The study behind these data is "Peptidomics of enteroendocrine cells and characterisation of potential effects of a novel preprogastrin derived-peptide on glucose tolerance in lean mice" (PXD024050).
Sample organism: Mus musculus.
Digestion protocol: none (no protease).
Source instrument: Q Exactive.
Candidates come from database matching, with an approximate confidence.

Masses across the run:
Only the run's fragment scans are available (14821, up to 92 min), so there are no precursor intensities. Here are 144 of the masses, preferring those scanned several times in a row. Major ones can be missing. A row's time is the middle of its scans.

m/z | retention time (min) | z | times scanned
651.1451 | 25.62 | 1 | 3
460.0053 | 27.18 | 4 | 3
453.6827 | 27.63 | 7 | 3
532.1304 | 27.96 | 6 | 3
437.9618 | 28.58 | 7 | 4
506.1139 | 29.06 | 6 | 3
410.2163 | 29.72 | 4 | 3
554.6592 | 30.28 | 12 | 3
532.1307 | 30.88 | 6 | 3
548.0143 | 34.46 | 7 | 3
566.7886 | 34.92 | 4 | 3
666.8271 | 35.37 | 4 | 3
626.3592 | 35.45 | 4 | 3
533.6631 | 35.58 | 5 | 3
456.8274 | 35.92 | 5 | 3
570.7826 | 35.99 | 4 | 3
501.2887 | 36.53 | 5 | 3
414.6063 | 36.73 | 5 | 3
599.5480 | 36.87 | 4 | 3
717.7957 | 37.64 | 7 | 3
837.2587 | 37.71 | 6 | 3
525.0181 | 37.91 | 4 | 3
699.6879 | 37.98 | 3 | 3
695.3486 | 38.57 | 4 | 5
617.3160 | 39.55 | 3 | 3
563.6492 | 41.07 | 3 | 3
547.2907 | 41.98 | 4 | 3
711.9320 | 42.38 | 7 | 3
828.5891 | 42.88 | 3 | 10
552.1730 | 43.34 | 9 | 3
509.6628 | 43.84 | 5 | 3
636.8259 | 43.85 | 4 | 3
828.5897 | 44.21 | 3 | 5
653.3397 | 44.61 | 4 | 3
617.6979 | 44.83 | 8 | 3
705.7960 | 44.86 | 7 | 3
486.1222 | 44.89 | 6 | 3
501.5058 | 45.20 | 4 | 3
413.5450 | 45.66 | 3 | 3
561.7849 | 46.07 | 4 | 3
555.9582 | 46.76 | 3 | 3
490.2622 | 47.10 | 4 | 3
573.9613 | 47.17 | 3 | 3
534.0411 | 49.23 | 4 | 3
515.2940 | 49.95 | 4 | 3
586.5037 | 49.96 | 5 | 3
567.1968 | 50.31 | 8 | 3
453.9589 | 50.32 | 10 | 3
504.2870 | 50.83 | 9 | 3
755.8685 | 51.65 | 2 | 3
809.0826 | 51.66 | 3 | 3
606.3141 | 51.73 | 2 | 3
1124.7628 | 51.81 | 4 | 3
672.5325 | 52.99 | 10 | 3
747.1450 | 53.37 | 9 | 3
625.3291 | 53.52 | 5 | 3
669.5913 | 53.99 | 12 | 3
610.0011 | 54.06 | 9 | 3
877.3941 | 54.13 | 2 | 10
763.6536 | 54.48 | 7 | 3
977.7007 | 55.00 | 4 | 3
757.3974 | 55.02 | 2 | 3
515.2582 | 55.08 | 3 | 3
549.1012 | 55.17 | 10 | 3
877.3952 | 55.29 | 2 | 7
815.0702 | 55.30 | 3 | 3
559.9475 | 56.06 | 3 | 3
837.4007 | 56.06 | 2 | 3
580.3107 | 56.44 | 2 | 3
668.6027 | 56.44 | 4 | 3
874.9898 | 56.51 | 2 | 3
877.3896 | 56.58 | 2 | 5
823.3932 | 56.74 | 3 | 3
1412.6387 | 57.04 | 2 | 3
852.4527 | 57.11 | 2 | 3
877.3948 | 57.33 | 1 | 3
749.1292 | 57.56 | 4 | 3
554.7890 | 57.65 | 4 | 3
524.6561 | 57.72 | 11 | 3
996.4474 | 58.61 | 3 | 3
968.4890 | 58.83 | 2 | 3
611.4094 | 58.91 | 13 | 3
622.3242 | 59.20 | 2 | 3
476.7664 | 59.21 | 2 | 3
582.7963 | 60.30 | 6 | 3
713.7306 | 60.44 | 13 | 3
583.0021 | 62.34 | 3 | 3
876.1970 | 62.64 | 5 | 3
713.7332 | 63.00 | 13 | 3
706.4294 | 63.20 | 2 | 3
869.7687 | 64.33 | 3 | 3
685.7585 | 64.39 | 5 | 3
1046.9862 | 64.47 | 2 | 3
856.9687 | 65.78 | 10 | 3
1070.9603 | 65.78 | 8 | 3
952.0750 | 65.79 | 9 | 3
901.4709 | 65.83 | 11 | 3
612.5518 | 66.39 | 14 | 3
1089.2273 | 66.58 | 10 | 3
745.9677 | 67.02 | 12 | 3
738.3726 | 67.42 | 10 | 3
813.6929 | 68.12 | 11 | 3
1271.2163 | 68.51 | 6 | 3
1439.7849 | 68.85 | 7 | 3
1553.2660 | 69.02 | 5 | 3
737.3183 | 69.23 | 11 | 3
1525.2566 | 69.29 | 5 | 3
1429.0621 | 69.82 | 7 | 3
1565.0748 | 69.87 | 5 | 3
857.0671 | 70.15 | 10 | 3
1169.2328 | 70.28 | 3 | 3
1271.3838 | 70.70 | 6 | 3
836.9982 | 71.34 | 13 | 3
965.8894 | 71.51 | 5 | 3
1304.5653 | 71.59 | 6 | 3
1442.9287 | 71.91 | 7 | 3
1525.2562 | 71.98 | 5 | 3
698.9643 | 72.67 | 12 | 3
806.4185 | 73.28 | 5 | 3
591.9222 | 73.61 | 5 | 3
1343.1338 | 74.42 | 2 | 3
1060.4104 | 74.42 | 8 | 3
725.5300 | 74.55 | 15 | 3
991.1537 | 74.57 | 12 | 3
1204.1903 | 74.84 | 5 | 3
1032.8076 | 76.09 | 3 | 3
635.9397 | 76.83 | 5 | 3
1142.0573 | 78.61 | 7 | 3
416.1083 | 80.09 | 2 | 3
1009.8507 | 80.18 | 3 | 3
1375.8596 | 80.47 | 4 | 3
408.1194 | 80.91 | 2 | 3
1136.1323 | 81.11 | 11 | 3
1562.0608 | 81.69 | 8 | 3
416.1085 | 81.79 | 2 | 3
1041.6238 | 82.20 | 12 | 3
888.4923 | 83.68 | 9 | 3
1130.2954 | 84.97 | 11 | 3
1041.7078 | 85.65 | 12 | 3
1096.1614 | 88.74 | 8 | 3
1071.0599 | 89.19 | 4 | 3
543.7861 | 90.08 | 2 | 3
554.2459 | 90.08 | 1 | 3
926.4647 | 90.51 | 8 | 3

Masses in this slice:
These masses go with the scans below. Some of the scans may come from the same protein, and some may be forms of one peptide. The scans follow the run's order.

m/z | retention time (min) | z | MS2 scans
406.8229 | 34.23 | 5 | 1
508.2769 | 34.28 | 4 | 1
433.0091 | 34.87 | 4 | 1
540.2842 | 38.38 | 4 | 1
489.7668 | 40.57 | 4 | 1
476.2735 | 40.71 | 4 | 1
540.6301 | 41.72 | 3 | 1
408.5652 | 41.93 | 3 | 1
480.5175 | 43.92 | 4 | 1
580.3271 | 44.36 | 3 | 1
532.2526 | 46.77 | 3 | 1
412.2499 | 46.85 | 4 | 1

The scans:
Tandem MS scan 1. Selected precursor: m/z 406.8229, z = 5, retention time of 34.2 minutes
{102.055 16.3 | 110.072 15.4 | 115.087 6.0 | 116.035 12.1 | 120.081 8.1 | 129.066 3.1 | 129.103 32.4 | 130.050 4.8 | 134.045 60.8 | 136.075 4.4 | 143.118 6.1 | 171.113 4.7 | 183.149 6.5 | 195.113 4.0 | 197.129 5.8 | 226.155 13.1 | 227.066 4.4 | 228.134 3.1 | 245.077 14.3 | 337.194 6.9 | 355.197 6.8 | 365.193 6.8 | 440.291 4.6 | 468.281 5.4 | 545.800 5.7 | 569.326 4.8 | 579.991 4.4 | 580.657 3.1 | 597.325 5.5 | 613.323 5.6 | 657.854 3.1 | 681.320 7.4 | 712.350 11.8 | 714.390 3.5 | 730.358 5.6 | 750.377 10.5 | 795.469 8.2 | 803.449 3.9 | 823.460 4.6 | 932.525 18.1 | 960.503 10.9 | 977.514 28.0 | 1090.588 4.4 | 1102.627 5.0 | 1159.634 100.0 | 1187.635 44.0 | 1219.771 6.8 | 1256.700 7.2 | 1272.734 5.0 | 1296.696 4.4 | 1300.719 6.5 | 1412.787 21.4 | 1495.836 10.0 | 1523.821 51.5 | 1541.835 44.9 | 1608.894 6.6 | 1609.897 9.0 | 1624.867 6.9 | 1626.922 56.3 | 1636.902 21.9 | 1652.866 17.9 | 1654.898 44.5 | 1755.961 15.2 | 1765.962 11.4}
Ion assignments:
- y1 +D, 134.045
- y6, 730.358
- b2 +IG, 171.113
- b3 +G, 228.134
- b10, 1090.588
- b10²⁺, 545.800
- b11 +P, 1187.635
- b12 +L, 1300.719
- b15 +PKE, 1654.898
- y1-H2O, 116.035
- y2-H2O, 245.077
- y6-H2O, 712.350
- b15-H2O, 1636.902
- a2, 143.118
- a12, 1272.734
- a15, 1626.922
- int(PKE), 355.197
- int(GGLH), 365.193
- int(LPKE), 468.281
- int(PKEIE), 597.325
- imm. E, 102.055
- imm. H, 110.072
Suggested sequence: IGGLHC[Carbamidomethyl]RPAKPLPKEIED, strong, 90%
Protein: UDP-glucuronosyltransferase (Ugt2b34, Q8K154)

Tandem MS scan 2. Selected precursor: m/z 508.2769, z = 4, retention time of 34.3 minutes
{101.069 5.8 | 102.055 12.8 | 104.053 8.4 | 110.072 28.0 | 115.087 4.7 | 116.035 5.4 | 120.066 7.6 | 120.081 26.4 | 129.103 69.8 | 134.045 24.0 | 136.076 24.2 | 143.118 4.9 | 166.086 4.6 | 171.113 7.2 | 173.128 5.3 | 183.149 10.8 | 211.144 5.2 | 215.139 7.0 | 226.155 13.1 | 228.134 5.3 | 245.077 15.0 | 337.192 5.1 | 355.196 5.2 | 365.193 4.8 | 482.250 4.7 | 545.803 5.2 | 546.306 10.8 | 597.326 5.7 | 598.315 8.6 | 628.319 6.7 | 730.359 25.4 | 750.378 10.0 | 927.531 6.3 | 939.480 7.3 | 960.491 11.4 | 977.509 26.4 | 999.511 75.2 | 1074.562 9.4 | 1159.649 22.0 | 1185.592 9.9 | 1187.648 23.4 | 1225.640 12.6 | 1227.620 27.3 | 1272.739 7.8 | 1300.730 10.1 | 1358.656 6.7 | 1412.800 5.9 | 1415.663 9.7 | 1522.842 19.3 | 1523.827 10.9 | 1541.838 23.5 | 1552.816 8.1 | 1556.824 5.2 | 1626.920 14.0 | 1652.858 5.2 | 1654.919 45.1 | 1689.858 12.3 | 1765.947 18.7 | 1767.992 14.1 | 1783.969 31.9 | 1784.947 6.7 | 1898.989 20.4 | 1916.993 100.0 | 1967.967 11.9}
The same neutral mass as scan 1, in a different charge state and at about the same time. The peaks in common include that scan's b2, b3, b10²⁺, b11, b12, b15, y1 and y6.
Ion assignments:
- y1 +D, 134.045
- y6, 730.359
- y13, 1552.816
- y17, 1916.993
- b2 +IG, 171.113
- b3 +G, 228.134
- b10²⁺, 545.803
- b11 +P, 1187.648
- b12 +L, 1300.730
- b15 +PKE, 1654.919
- b16 +I, 1767.992
- y1-H2O, 116.035
- y2-H2O, 245.077
- y15-H2O, 1784.947
- y17-H2O, 1898.989
- a2, 143.118
- a11, 1159.649
- a12, 1272.739
- a15, 1626.920
- int(PKE), 355.196
- int(GGLH), 365.193
- int(PKEIE), 597.326
- imm. E, 102.055
- imm. H, 110.072
Suggested sequence: IGGLHC[Carbamidomethyl]RPAKPLPKEIED, very strong, 99%
Protein: UDP-glucuronosyltransferase (Ugt2b34, Q8K154)

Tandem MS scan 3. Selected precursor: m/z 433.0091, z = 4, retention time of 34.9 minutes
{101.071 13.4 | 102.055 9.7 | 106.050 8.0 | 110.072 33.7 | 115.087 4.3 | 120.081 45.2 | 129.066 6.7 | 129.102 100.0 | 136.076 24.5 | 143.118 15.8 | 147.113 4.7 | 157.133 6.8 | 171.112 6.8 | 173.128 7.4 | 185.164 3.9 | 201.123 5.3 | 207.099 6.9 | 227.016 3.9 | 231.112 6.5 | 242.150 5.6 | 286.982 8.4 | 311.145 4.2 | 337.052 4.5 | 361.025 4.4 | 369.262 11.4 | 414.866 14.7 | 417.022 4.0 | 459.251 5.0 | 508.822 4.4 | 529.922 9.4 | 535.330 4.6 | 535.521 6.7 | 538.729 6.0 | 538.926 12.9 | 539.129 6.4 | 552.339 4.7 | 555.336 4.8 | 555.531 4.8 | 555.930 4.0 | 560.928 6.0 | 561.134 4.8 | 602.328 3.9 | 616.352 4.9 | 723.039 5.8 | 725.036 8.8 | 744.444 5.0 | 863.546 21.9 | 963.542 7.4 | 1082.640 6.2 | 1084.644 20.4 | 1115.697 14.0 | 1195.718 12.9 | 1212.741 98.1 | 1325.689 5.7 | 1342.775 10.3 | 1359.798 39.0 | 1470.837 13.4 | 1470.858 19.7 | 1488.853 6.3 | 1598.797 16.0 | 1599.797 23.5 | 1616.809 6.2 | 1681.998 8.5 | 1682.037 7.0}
Ion assignments:
- y1 +K, 147.113
- y8²⁺, 508.822
- y9 +V, 1115.697
- y10 +P, 1212.741
- y11 +F, 1359.798
- y12²⁺ +Q, 744.444
- b2 +AG, 129.066
- b3 +L, 242.150
- y1-H2O, 129.102
- y10-NH3, 1195.718
- y11-NH3, 1342.775
- y12-NH3, 1470.837
- a2, 101.071
- imm. H, 110.072
- imm. F, 120.081
Suggested sequence: AGLQFPVGRIHRHLK, very strong, 98%
Protein: Histone H2A.Z (H2az1, P0C0S6) (or a close relative)

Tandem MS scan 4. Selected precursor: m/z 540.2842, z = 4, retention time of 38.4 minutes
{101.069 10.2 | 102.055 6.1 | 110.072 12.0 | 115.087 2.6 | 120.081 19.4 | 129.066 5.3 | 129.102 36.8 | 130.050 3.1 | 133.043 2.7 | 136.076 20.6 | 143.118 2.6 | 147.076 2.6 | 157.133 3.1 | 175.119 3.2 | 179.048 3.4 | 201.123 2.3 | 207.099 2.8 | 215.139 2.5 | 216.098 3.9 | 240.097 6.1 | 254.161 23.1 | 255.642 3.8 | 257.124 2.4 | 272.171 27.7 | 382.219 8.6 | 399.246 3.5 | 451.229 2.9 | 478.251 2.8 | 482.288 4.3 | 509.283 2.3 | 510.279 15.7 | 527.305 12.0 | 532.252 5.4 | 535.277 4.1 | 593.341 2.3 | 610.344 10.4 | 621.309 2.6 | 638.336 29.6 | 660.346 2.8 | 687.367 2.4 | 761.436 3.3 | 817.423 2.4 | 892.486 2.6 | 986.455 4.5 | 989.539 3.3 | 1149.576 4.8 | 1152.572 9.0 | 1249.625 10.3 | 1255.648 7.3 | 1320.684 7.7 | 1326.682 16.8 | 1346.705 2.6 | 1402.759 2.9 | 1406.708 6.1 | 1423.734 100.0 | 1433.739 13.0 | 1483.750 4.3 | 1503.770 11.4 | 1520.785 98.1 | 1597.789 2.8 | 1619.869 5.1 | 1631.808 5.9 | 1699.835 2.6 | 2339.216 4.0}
Ion assignments:
- y1 +R, 175.119
- y2 +P, 272.171
- y4 +ME, 532.252
- y8, 986.455
- y10 +LR, 1255.648
- y11 +A, 1326.682
- y12 +P, 1423.734
- y13 +P, 1520.785
- b2 +RP, 254.161
- b3 +Q, 382.219
- b4 +Q, 510.279
- b4²⁺, 255.642
- b5 +Q, 638.336
- y12-NH3, 1406.708
- y13-NH3, 1503.770
- y14-NH3, 1631.808
- b5-NH3, 621.309
- a5, 610.344
- int(QQ), 257.124
- int(QQPP), 451.229
- imm. E, 102.055
Suggested sequence: RPQQQPPALRPEVEMEPR, very strong, 99%
Protein: Furin (Furin, P23188)

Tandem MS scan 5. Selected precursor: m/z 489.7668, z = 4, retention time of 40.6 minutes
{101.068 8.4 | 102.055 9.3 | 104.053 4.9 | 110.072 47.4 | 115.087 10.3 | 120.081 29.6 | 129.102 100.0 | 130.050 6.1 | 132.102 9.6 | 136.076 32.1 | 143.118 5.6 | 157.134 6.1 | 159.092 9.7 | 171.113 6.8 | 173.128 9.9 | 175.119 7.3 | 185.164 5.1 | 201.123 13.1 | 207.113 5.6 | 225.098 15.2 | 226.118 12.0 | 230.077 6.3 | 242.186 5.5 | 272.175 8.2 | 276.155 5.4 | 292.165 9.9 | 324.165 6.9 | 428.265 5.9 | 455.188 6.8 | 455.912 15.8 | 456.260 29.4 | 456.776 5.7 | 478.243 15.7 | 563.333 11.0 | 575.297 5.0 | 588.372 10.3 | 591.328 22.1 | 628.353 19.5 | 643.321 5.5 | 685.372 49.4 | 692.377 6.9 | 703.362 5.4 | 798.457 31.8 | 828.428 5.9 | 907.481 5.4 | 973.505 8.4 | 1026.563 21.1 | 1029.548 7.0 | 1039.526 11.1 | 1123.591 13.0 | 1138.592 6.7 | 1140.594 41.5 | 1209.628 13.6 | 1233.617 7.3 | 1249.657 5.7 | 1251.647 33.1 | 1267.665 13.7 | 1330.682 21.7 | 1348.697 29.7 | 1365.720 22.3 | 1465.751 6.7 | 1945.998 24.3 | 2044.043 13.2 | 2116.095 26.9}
Ion assignments:
- y1 +R, 175.119
- y5, 628.353
- y6 +G, 685.372
- y7 +L, 798.457
- y9 +DL, 1026.563
- y12 +PQN, 1365.720
- y12³⁺, 455.912
- b2 +YK, 292.165
- b3 +W, 478.243
- b4 +I, 591.328
- b12, 1465.751
- y10-NH3, 1123.591
- y11-NH3, 1251.647
- y12-NH3, 1348.697
- a4, 563.333
- int(LG-CO), 143.118
- int(LG), 171.113
- int(HS), 225.098
- int(PQ), 226.118
- int(ND), 230.077
- int(KWI), 428.265
- int(PQND), 455.188
- imm. H, 110.072
- imm. Y, 136.076
- imm. W, 159.092
Suggested sequence: YKWIPQNDLLGHSKTR, very strong, 98%
Protein: UDP-glucuronosyltransferase (Ugt2b34, Q8K154)

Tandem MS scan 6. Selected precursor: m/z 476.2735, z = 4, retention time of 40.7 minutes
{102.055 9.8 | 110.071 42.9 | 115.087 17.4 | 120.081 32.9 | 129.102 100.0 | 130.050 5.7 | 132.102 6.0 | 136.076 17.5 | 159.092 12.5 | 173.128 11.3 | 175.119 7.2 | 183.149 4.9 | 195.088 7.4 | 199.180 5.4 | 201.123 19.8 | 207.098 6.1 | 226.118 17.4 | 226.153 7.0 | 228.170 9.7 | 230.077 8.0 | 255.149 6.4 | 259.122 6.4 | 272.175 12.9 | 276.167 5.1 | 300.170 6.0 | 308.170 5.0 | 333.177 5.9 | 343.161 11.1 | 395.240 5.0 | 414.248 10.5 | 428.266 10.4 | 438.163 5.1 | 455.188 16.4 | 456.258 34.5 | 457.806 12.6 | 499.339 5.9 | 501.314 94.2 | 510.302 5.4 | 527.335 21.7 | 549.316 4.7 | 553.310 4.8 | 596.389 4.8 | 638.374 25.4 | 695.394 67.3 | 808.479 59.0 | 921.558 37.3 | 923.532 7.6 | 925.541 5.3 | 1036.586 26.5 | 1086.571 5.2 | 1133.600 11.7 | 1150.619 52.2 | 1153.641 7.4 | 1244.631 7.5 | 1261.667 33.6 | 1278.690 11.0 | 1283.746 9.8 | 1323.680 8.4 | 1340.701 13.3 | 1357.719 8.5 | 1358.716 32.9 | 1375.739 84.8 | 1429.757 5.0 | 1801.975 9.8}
Ion assignments:
- y1 +R, 175.119
- y2 +T, 276.167
- y4 +PK, 501.314
- y5 +H, 638.374
- y6 +G, 695.394
- y7 +L, 808.479
- y8 +L, 921.558
- y9 +D, 1036.586
- y10 +N, 1150.619
- y11 +Q, 1278.690
- y12 +P, 1375.739
- b2 +VK, 228.170
- b3 +W, 414.248
- b4 +L, 527.335
- y10-NH3, 1133.600
- y11-NH3, 1261.667
- y12-H2O, 1357.719
- y12-NH3, 1358.716
- b4-NH3, 510.302
- a4, 499.339
- int(GH), 195.088
- int(PQ), 226.118
- int(PK), 226.153
- int(ND), 230.077
- int(WL-CO), 272.175
- int(WL), 300.170
- int(LGH), 308.170
- int(NDL), 343.161
- int(KWL), 428.266
- int(PQND), 455.188
- imm. H, 110.071
- imm. W, 159.092
Suggested sequence: VKWLPQNDLLGHPKTR, very strong, 98%
Protein: UDP-glucuronosyltransferase 1A7 (Ugt1a7, Q6ZQM8) (or a close relative)

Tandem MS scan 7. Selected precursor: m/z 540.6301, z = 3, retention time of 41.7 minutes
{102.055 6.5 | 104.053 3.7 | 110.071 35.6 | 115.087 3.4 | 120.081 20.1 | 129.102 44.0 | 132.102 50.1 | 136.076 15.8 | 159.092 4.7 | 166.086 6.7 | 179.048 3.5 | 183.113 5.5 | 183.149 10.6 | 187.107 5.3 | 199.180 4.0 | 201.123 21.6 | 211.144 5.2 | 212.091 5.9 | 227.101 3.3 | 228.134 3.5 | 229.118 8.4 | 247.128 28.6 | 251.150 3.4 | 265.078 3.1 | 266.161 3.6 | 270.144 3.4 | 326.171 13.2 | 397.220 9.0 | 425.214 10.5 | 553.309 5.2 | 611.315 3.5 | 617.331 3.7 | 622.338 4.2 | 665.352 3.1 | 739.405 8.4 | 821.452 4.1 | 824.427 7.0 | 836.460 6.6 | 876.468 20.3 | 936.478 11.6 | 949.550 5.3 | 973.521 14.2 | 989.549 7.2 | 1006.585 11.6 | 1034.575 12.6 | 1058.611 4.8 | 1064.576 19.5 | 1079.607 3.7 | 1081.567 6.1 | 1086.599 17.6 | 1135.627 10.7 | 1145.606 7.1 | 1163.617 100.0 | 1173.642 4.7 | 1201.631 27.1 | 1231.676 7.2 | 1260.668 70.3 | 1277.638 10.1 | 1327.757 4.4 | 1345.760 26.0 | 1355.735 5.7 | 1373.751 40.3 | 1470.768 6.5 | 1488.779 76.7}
Ion assignments:
- y1 +L, 132.102
- y2 +D, 247.128
- b4, 425.214
- b5 +K, 553.309
- b9, 1034.575
- b10 +E, 1163.617
- b11 +P, 1260.668
- b12 +L, 1373.751
- b13 +D, 1488.779
- y2-H2O, 229.118
- b3-H2O, 270.144
- b10-H2O, 1145.606
- b12-H2O, 1355.735
- b13-H2O, 1470.768
- a4, 397.220
- a10, 1135.627
- a12, 1345.760
- int(SL-H2O), 183.113
- int(PI-CO), 183.149
- int(SL), 201.123
- int(PI), 211.144
- int(EP), 227.101
- int(LH), 251.150
- int(HK), 266.161
- int(PLD), 326.171
- int(PIEPLD), 665.352
- imm. E, 102.055
- imm. H, 110.071
Suggested sequence: SSLHKDRPIEPLDL, very strong, 98%
Protein: UDP-glucuronosyltransferase 1A7 (Ugt1a7, Q6ZQM8) (or a close relative)

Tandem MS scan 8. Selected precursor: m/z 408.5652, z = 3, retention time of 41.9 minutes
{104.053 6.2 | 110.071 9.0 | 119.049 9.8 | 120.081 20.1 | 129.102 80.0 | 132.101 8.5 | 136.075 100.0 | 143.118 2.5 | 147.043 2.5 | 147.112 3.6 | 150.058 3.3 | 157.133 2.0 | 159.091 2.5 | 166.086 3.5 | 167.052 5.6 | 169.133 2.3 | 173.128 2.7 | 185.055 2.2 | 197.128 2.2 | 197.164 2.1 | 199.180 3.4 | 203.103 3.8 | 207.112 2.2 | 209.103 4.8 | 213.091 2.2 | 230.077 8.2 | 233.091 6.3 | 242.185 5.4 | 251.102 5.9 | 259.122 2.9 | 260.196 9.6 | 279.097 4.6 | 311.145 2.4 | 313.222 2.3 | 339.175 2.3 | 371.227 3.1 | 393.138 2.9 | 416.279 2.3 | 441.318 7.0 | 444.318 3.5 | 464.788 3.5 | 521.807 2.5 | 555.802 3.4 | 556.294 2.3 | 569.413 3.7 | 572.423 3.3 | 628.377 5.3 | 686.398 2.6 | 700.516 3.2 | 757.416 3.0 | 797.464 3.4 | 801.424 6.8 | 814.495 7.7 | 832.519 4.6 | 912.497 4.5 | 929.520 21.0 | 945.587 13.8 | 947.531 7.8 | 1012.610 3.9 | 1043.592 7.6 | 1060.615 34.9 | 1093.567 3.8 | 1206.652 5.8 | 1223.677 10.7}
Ion assignments:
- y1 +L, 132.101
- y2 +K, 260.196
- y4 +AL, 444.318
- y7²⁺ +MKK, 416.279
- y8 +N, 945.587
- y9 +D, 1060.615
- b2 +YD, 279.097
- b3 +N, 393.138
- y2-H2O, 242.185
- y8-NH3²⁺, 464.788
- y9-NH3, 1043.592
- y9-H2O²⁺, 521.807
- a2, 251.102
- prec, 1223.677
- int(DN), 230.077
- int(KAL), 313.222
- int(KKAL), 441.318
- imm. M, 104.053
- imm. Y, 136.075
Suggested sequence: YDNMKKALKL, very strong, 99%
Protein: Anterior gradient protein 2 homolog (Agr2, O88312)

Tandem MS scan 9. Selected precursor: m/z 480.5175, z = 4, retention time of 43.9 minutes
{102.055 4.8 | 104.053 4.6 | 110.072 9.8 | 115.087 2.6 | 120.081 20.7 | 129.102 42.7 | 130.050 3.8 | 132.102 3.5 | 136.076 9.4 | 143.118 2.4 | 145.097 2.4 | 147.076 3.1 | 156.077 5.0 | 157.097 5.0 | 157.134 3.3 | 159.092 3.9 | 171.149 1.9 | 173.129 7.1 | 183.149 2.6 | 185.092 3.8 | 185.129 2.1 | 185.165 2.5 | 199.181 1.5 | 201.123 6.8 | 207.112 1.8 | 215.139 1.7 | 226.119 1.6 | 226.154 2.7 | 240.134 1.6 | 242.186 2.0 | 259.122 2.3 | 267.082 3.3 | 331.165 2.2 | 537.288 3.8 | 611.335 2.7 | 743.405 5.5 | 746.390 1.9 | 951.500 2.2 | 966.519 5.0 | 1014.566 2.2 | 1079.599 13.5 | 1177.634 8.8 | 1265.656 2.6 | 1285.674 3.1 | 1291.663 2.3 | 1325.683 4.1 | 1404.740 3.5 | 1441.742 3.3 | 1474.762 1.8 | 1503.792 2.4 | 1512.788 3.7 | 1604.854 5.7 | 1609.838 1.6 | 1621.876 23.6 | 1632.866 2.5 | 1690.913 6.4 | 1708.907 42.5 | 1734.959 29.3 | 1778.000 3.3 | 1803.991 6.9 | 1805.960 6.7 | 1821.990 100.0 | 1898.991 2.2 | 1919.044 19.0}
Ion assignments:
- y1 +L, 132.102
- y8, 966.519
- y9 +I, 1079.599
- y11 +AD, 1265.656
- y14 +TVR, 1621.876
- y15 +L, 1734.959
- y16 +S, 1821.990
- b2 +PS, 185.092
- y12-NH3, 1404.740
- y13-NH3, 1503.792
- y14-NH3, 1604.854
- y16-H2O, 1803.991
- a2, 157.097
- prec, 1919.044
- int(SL-CO), 173.129
- int(SL), 201.123
- int(LT), 215.139
- imm. Y, 136.076
Suggested sequence: PSLTVRADITGRYSNRL, strong, 90%
Protein: Anterior gradient protein 2 homolog (Agr2, O88312) (or a close relative)

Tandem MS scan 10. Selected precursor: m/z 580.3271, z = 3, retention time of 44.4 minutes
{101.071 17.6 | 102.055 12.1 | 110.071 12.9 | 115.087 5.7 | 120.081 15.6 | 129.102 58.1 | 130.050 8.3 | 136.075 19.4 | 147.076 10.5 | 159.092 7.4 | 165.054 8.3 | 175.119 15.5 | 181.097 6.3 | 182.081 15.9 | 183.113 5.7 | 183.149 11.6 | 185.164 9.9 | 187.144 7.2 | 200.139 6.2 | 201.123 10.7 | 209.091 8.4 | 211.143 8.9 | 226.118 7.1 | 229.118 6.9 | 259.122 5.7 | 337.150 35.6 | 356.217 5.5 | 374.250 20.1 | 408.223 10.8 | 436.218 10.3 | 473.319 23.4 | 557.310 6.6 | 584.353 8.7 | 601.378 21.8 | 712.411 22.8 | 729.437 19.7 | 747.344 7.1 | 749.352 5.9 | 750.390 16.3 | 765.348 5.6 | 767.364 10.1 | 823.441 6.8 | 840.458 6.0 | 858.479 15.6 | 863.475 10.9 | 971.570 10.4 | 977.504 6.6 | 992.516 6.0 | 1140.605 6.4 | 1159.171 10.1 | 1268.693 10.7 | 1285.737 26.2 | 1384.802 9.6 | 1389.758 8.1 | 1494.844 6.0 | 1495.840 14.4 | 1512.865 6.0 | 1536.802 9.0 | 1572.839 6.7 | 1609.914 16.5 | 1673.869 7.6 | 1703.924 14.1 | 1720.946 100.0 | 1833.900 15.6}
Ion assignments:
- y1 +R, 175.119
- y3 +AK, 374.250
- y4 +V, 473.319
- y5 +Q, 601.378
- y6 +Q, 729.437
- y7 +E, 858.479
- y8 +L, 971.570
- y10 +KW, 1285.737
- y11 +V, 1384.802
- y12 +Q, 1512.865
- y13 +P, 1609.914
- y5-NH3, 584.353
- y6-NH3, 712.411
- y12-H2O, 1494.844
- y12-NH3, 1495.840
- b2-H2O, 209.091
- b3-H2O, 337.150
- b4-H2O, 436.218
- b6-H2O, 750.390
- b7-H2O, 863.475
- b8-H2O, 992.516
- a1, 102.055
- int(AK), 200.139
- int(PQ), 226.118
- int(KWLE), 557.310
- imm. Q, 101.071
- imm. W, 159.092
Suggested sequence: EPQVKWLEQQVAKR, very strong, 99%
Protein: Furin (Furin, P23188)

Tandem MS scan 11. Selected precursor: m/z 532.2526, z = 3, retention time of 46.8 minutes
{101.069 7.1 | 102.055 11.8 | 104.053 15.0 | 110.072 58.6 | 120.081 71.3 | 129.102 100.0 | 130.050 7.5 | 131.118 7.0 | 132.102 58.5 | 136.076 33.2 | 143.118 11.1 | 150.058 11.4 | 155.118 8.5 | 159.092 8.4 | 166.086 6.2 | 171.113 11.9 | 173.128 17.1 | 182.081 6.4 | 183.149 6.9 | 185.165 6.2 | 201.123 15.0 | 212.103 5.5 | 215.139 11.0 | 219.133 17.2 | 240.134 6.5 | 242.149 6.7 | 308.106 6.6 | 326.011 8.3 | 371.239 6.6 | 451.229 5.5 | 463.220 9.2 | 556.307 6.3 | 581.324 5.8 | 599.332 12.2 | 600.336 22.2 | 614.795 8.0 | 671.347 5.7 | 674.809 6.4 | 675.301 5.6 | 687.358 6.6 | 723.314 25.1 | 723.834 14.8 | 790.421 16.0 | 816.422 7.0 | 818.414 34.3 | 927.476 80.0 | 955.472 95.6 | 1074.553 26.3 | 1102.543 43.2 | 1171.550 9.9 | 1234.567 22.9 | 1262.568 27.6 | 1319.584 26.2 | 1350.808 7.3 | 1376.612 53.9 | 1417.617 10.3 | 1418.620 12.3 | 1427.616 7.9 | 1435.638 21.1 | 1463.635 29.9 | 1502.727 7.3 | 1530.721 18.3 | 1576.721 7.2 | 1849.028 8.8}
Ion assignments:
- y1 +L, 132.102
- y2 +S, 219.133
- b2 +LQ, 242.149
- b6, 671.347
- b7 +F, 818.414
- b8 +H, 955.472
- b9 +F, 1102.543
- b10 +C[Carbamidomethyl], 1262.568
- b11 +G, 1319.584
- b12 +G, 1376.612
- b13 +S, 1463.635
- y2-H2O, 201.123
- b13-H2O²⁺, 723.314
- a7, 790.421
- a8, 927.476
- int(FC[Carbamidomethyl]), 308.106
- imm. H, 110.072
- imm. F, 120.081
Suggested sequence: LQDRTGFHFC[Carbamidomethyl]GGSL, very strong, 99%
Protein: Chymotrypsinogen B (Ctrb1, Q9CR35)

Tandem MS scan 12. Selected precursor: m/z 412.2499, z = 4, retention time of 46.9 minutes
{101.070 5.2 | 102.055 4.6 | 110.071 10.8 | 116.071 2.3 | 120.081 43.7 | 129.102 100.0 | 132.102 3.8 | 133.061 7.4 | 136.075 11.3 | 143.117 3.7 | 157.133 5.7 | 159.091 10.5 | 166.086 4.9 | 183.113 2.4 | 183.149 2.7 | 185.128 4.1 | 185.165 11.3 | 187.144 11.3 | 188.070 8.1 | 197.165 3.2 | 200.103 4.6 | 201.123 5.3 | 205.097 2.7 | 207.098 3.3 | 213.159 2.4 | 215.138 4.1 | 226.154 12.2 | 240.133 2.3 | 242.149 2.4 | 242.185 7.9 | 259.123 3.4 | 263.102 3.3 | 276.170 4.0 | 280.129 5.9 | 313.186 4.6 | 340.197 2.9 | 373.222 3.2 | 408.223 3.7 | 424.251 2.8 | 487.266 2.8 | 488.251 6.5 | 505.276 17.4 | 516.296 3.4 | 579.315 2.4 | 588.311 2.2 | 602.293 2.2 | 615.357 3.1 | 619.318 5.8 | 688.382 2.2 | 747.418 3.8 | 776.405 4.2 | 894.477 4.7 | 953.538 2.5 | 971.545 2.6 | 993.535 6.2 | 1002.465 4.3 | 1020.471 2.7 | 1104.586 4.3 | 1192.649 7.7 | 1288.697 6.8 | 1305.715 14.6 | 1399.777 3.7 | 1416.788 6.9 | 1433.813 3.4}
Ion assignments:
- y1 +N, 133.061
- y2 +F, 280.129
- y3 +K, 408.223
- y4 +P, 505.276
- y5 +N, 619.318
- y6 +K, 747.418
- y7 +F, 894.477
- y8 +V, 993.535
- y10 +AQ, 1192.649
- y11 +I, 1305.715
- y12 +K, 1433.813
- b2 +VL, 213.159
- y2-NH3, 263.102
- y4-H2O, 487.266
- y4-NH3, 488.251
- y5-NH3, 602.293
- y9-NH3, 1104.586
- y10-NH3²⁺, 588.311
- y11-NH3, 1288.697
- y12-NH3, 1416.788
- a2, 185.165
- int(IAQ), 313.186
- int(KNP), 340.197
- int(PKF), 373.222
- imm. Q, 101.070
- imm. F, 120.081
Suggested sequence: VLKIAQVFKNPKFN, very strong, 99%
Protein: Chymotrypsinogen B (Ctrb1, Q9CR35)

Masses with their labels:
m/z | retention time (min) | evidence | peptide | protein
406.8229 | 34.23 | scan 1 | IGGLHC[Carbamidomethyl]RPAKPLPKEIED | Ugt2b34
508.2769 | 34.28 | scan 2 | IGGLHC[Carbamidomethyl]RPAKPLPKEIED | Ugt2b34
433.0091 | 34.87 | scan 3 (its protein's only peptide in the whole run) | AGLQFPVGRIHRHLK | H2az1 (or a close relative) (rests on one peptide)
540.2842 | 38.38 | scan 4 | RPQQQPPALRPEVEMEPR | Furin
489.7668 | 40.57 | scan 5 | YKWIPQNDLLGHSKTR | Ugt2b34
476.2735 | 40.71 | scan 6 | VKWLPQNDLLGHPKTR | Ugt1a7 (or a close relative)
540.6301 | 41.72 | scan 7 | SSLHKDRPIEPLDL | Ugt1a7 (or a close relative)
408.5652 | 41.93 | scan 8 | YDNMKKALKL | Agr2
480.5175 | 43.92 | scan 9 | PSLTVRADITGRYSNRL | Agr2 (or a close relative)
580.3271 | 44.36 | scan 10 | EPQVKWLEQQVAKR | Furin
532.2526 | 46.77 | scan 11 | LQDRTGFHFC[Carbamidomethyl]GGSL | Ctrb1
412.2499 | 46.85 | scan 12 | VLKIAQVFKNPKFN | Ctrb1

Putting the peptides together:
- Scans 1, 2 and 5: 2 peptides of UDP-glucuronosyltransferase (Ugt2b34, Q8K154). These scans cover residues 280-297 and 357-372 of its 532 residues.
- Scans 4 and 10: 2 peptides of Furin (Furin, P23188). These scans cover residues 90-103 and 686-703 of its 793 residues.
- Scans 6 and 7: 2 peptides of UDP-glucuronosyltransferase 1A7 (Ugt1a7, Q6ZQM8). These scans cover residues 350-365 and 442-455 of its 531 residues. Each could also come from a close relative.
- Scans 8 and 9: 2 peptides of Anterior gradient protein 2 homolog (Agr2, O88312). These scans cover residues 133-149 and 161-170 of its 175 residues. 1 of the peptides could also come from a close relative.
- Scans 11 and 12: 2 peptides of Chymotrypsinogen B (Ctrb1, Q9CR35). These scans cover residues 51-64 and 100-113 of its 263 residues.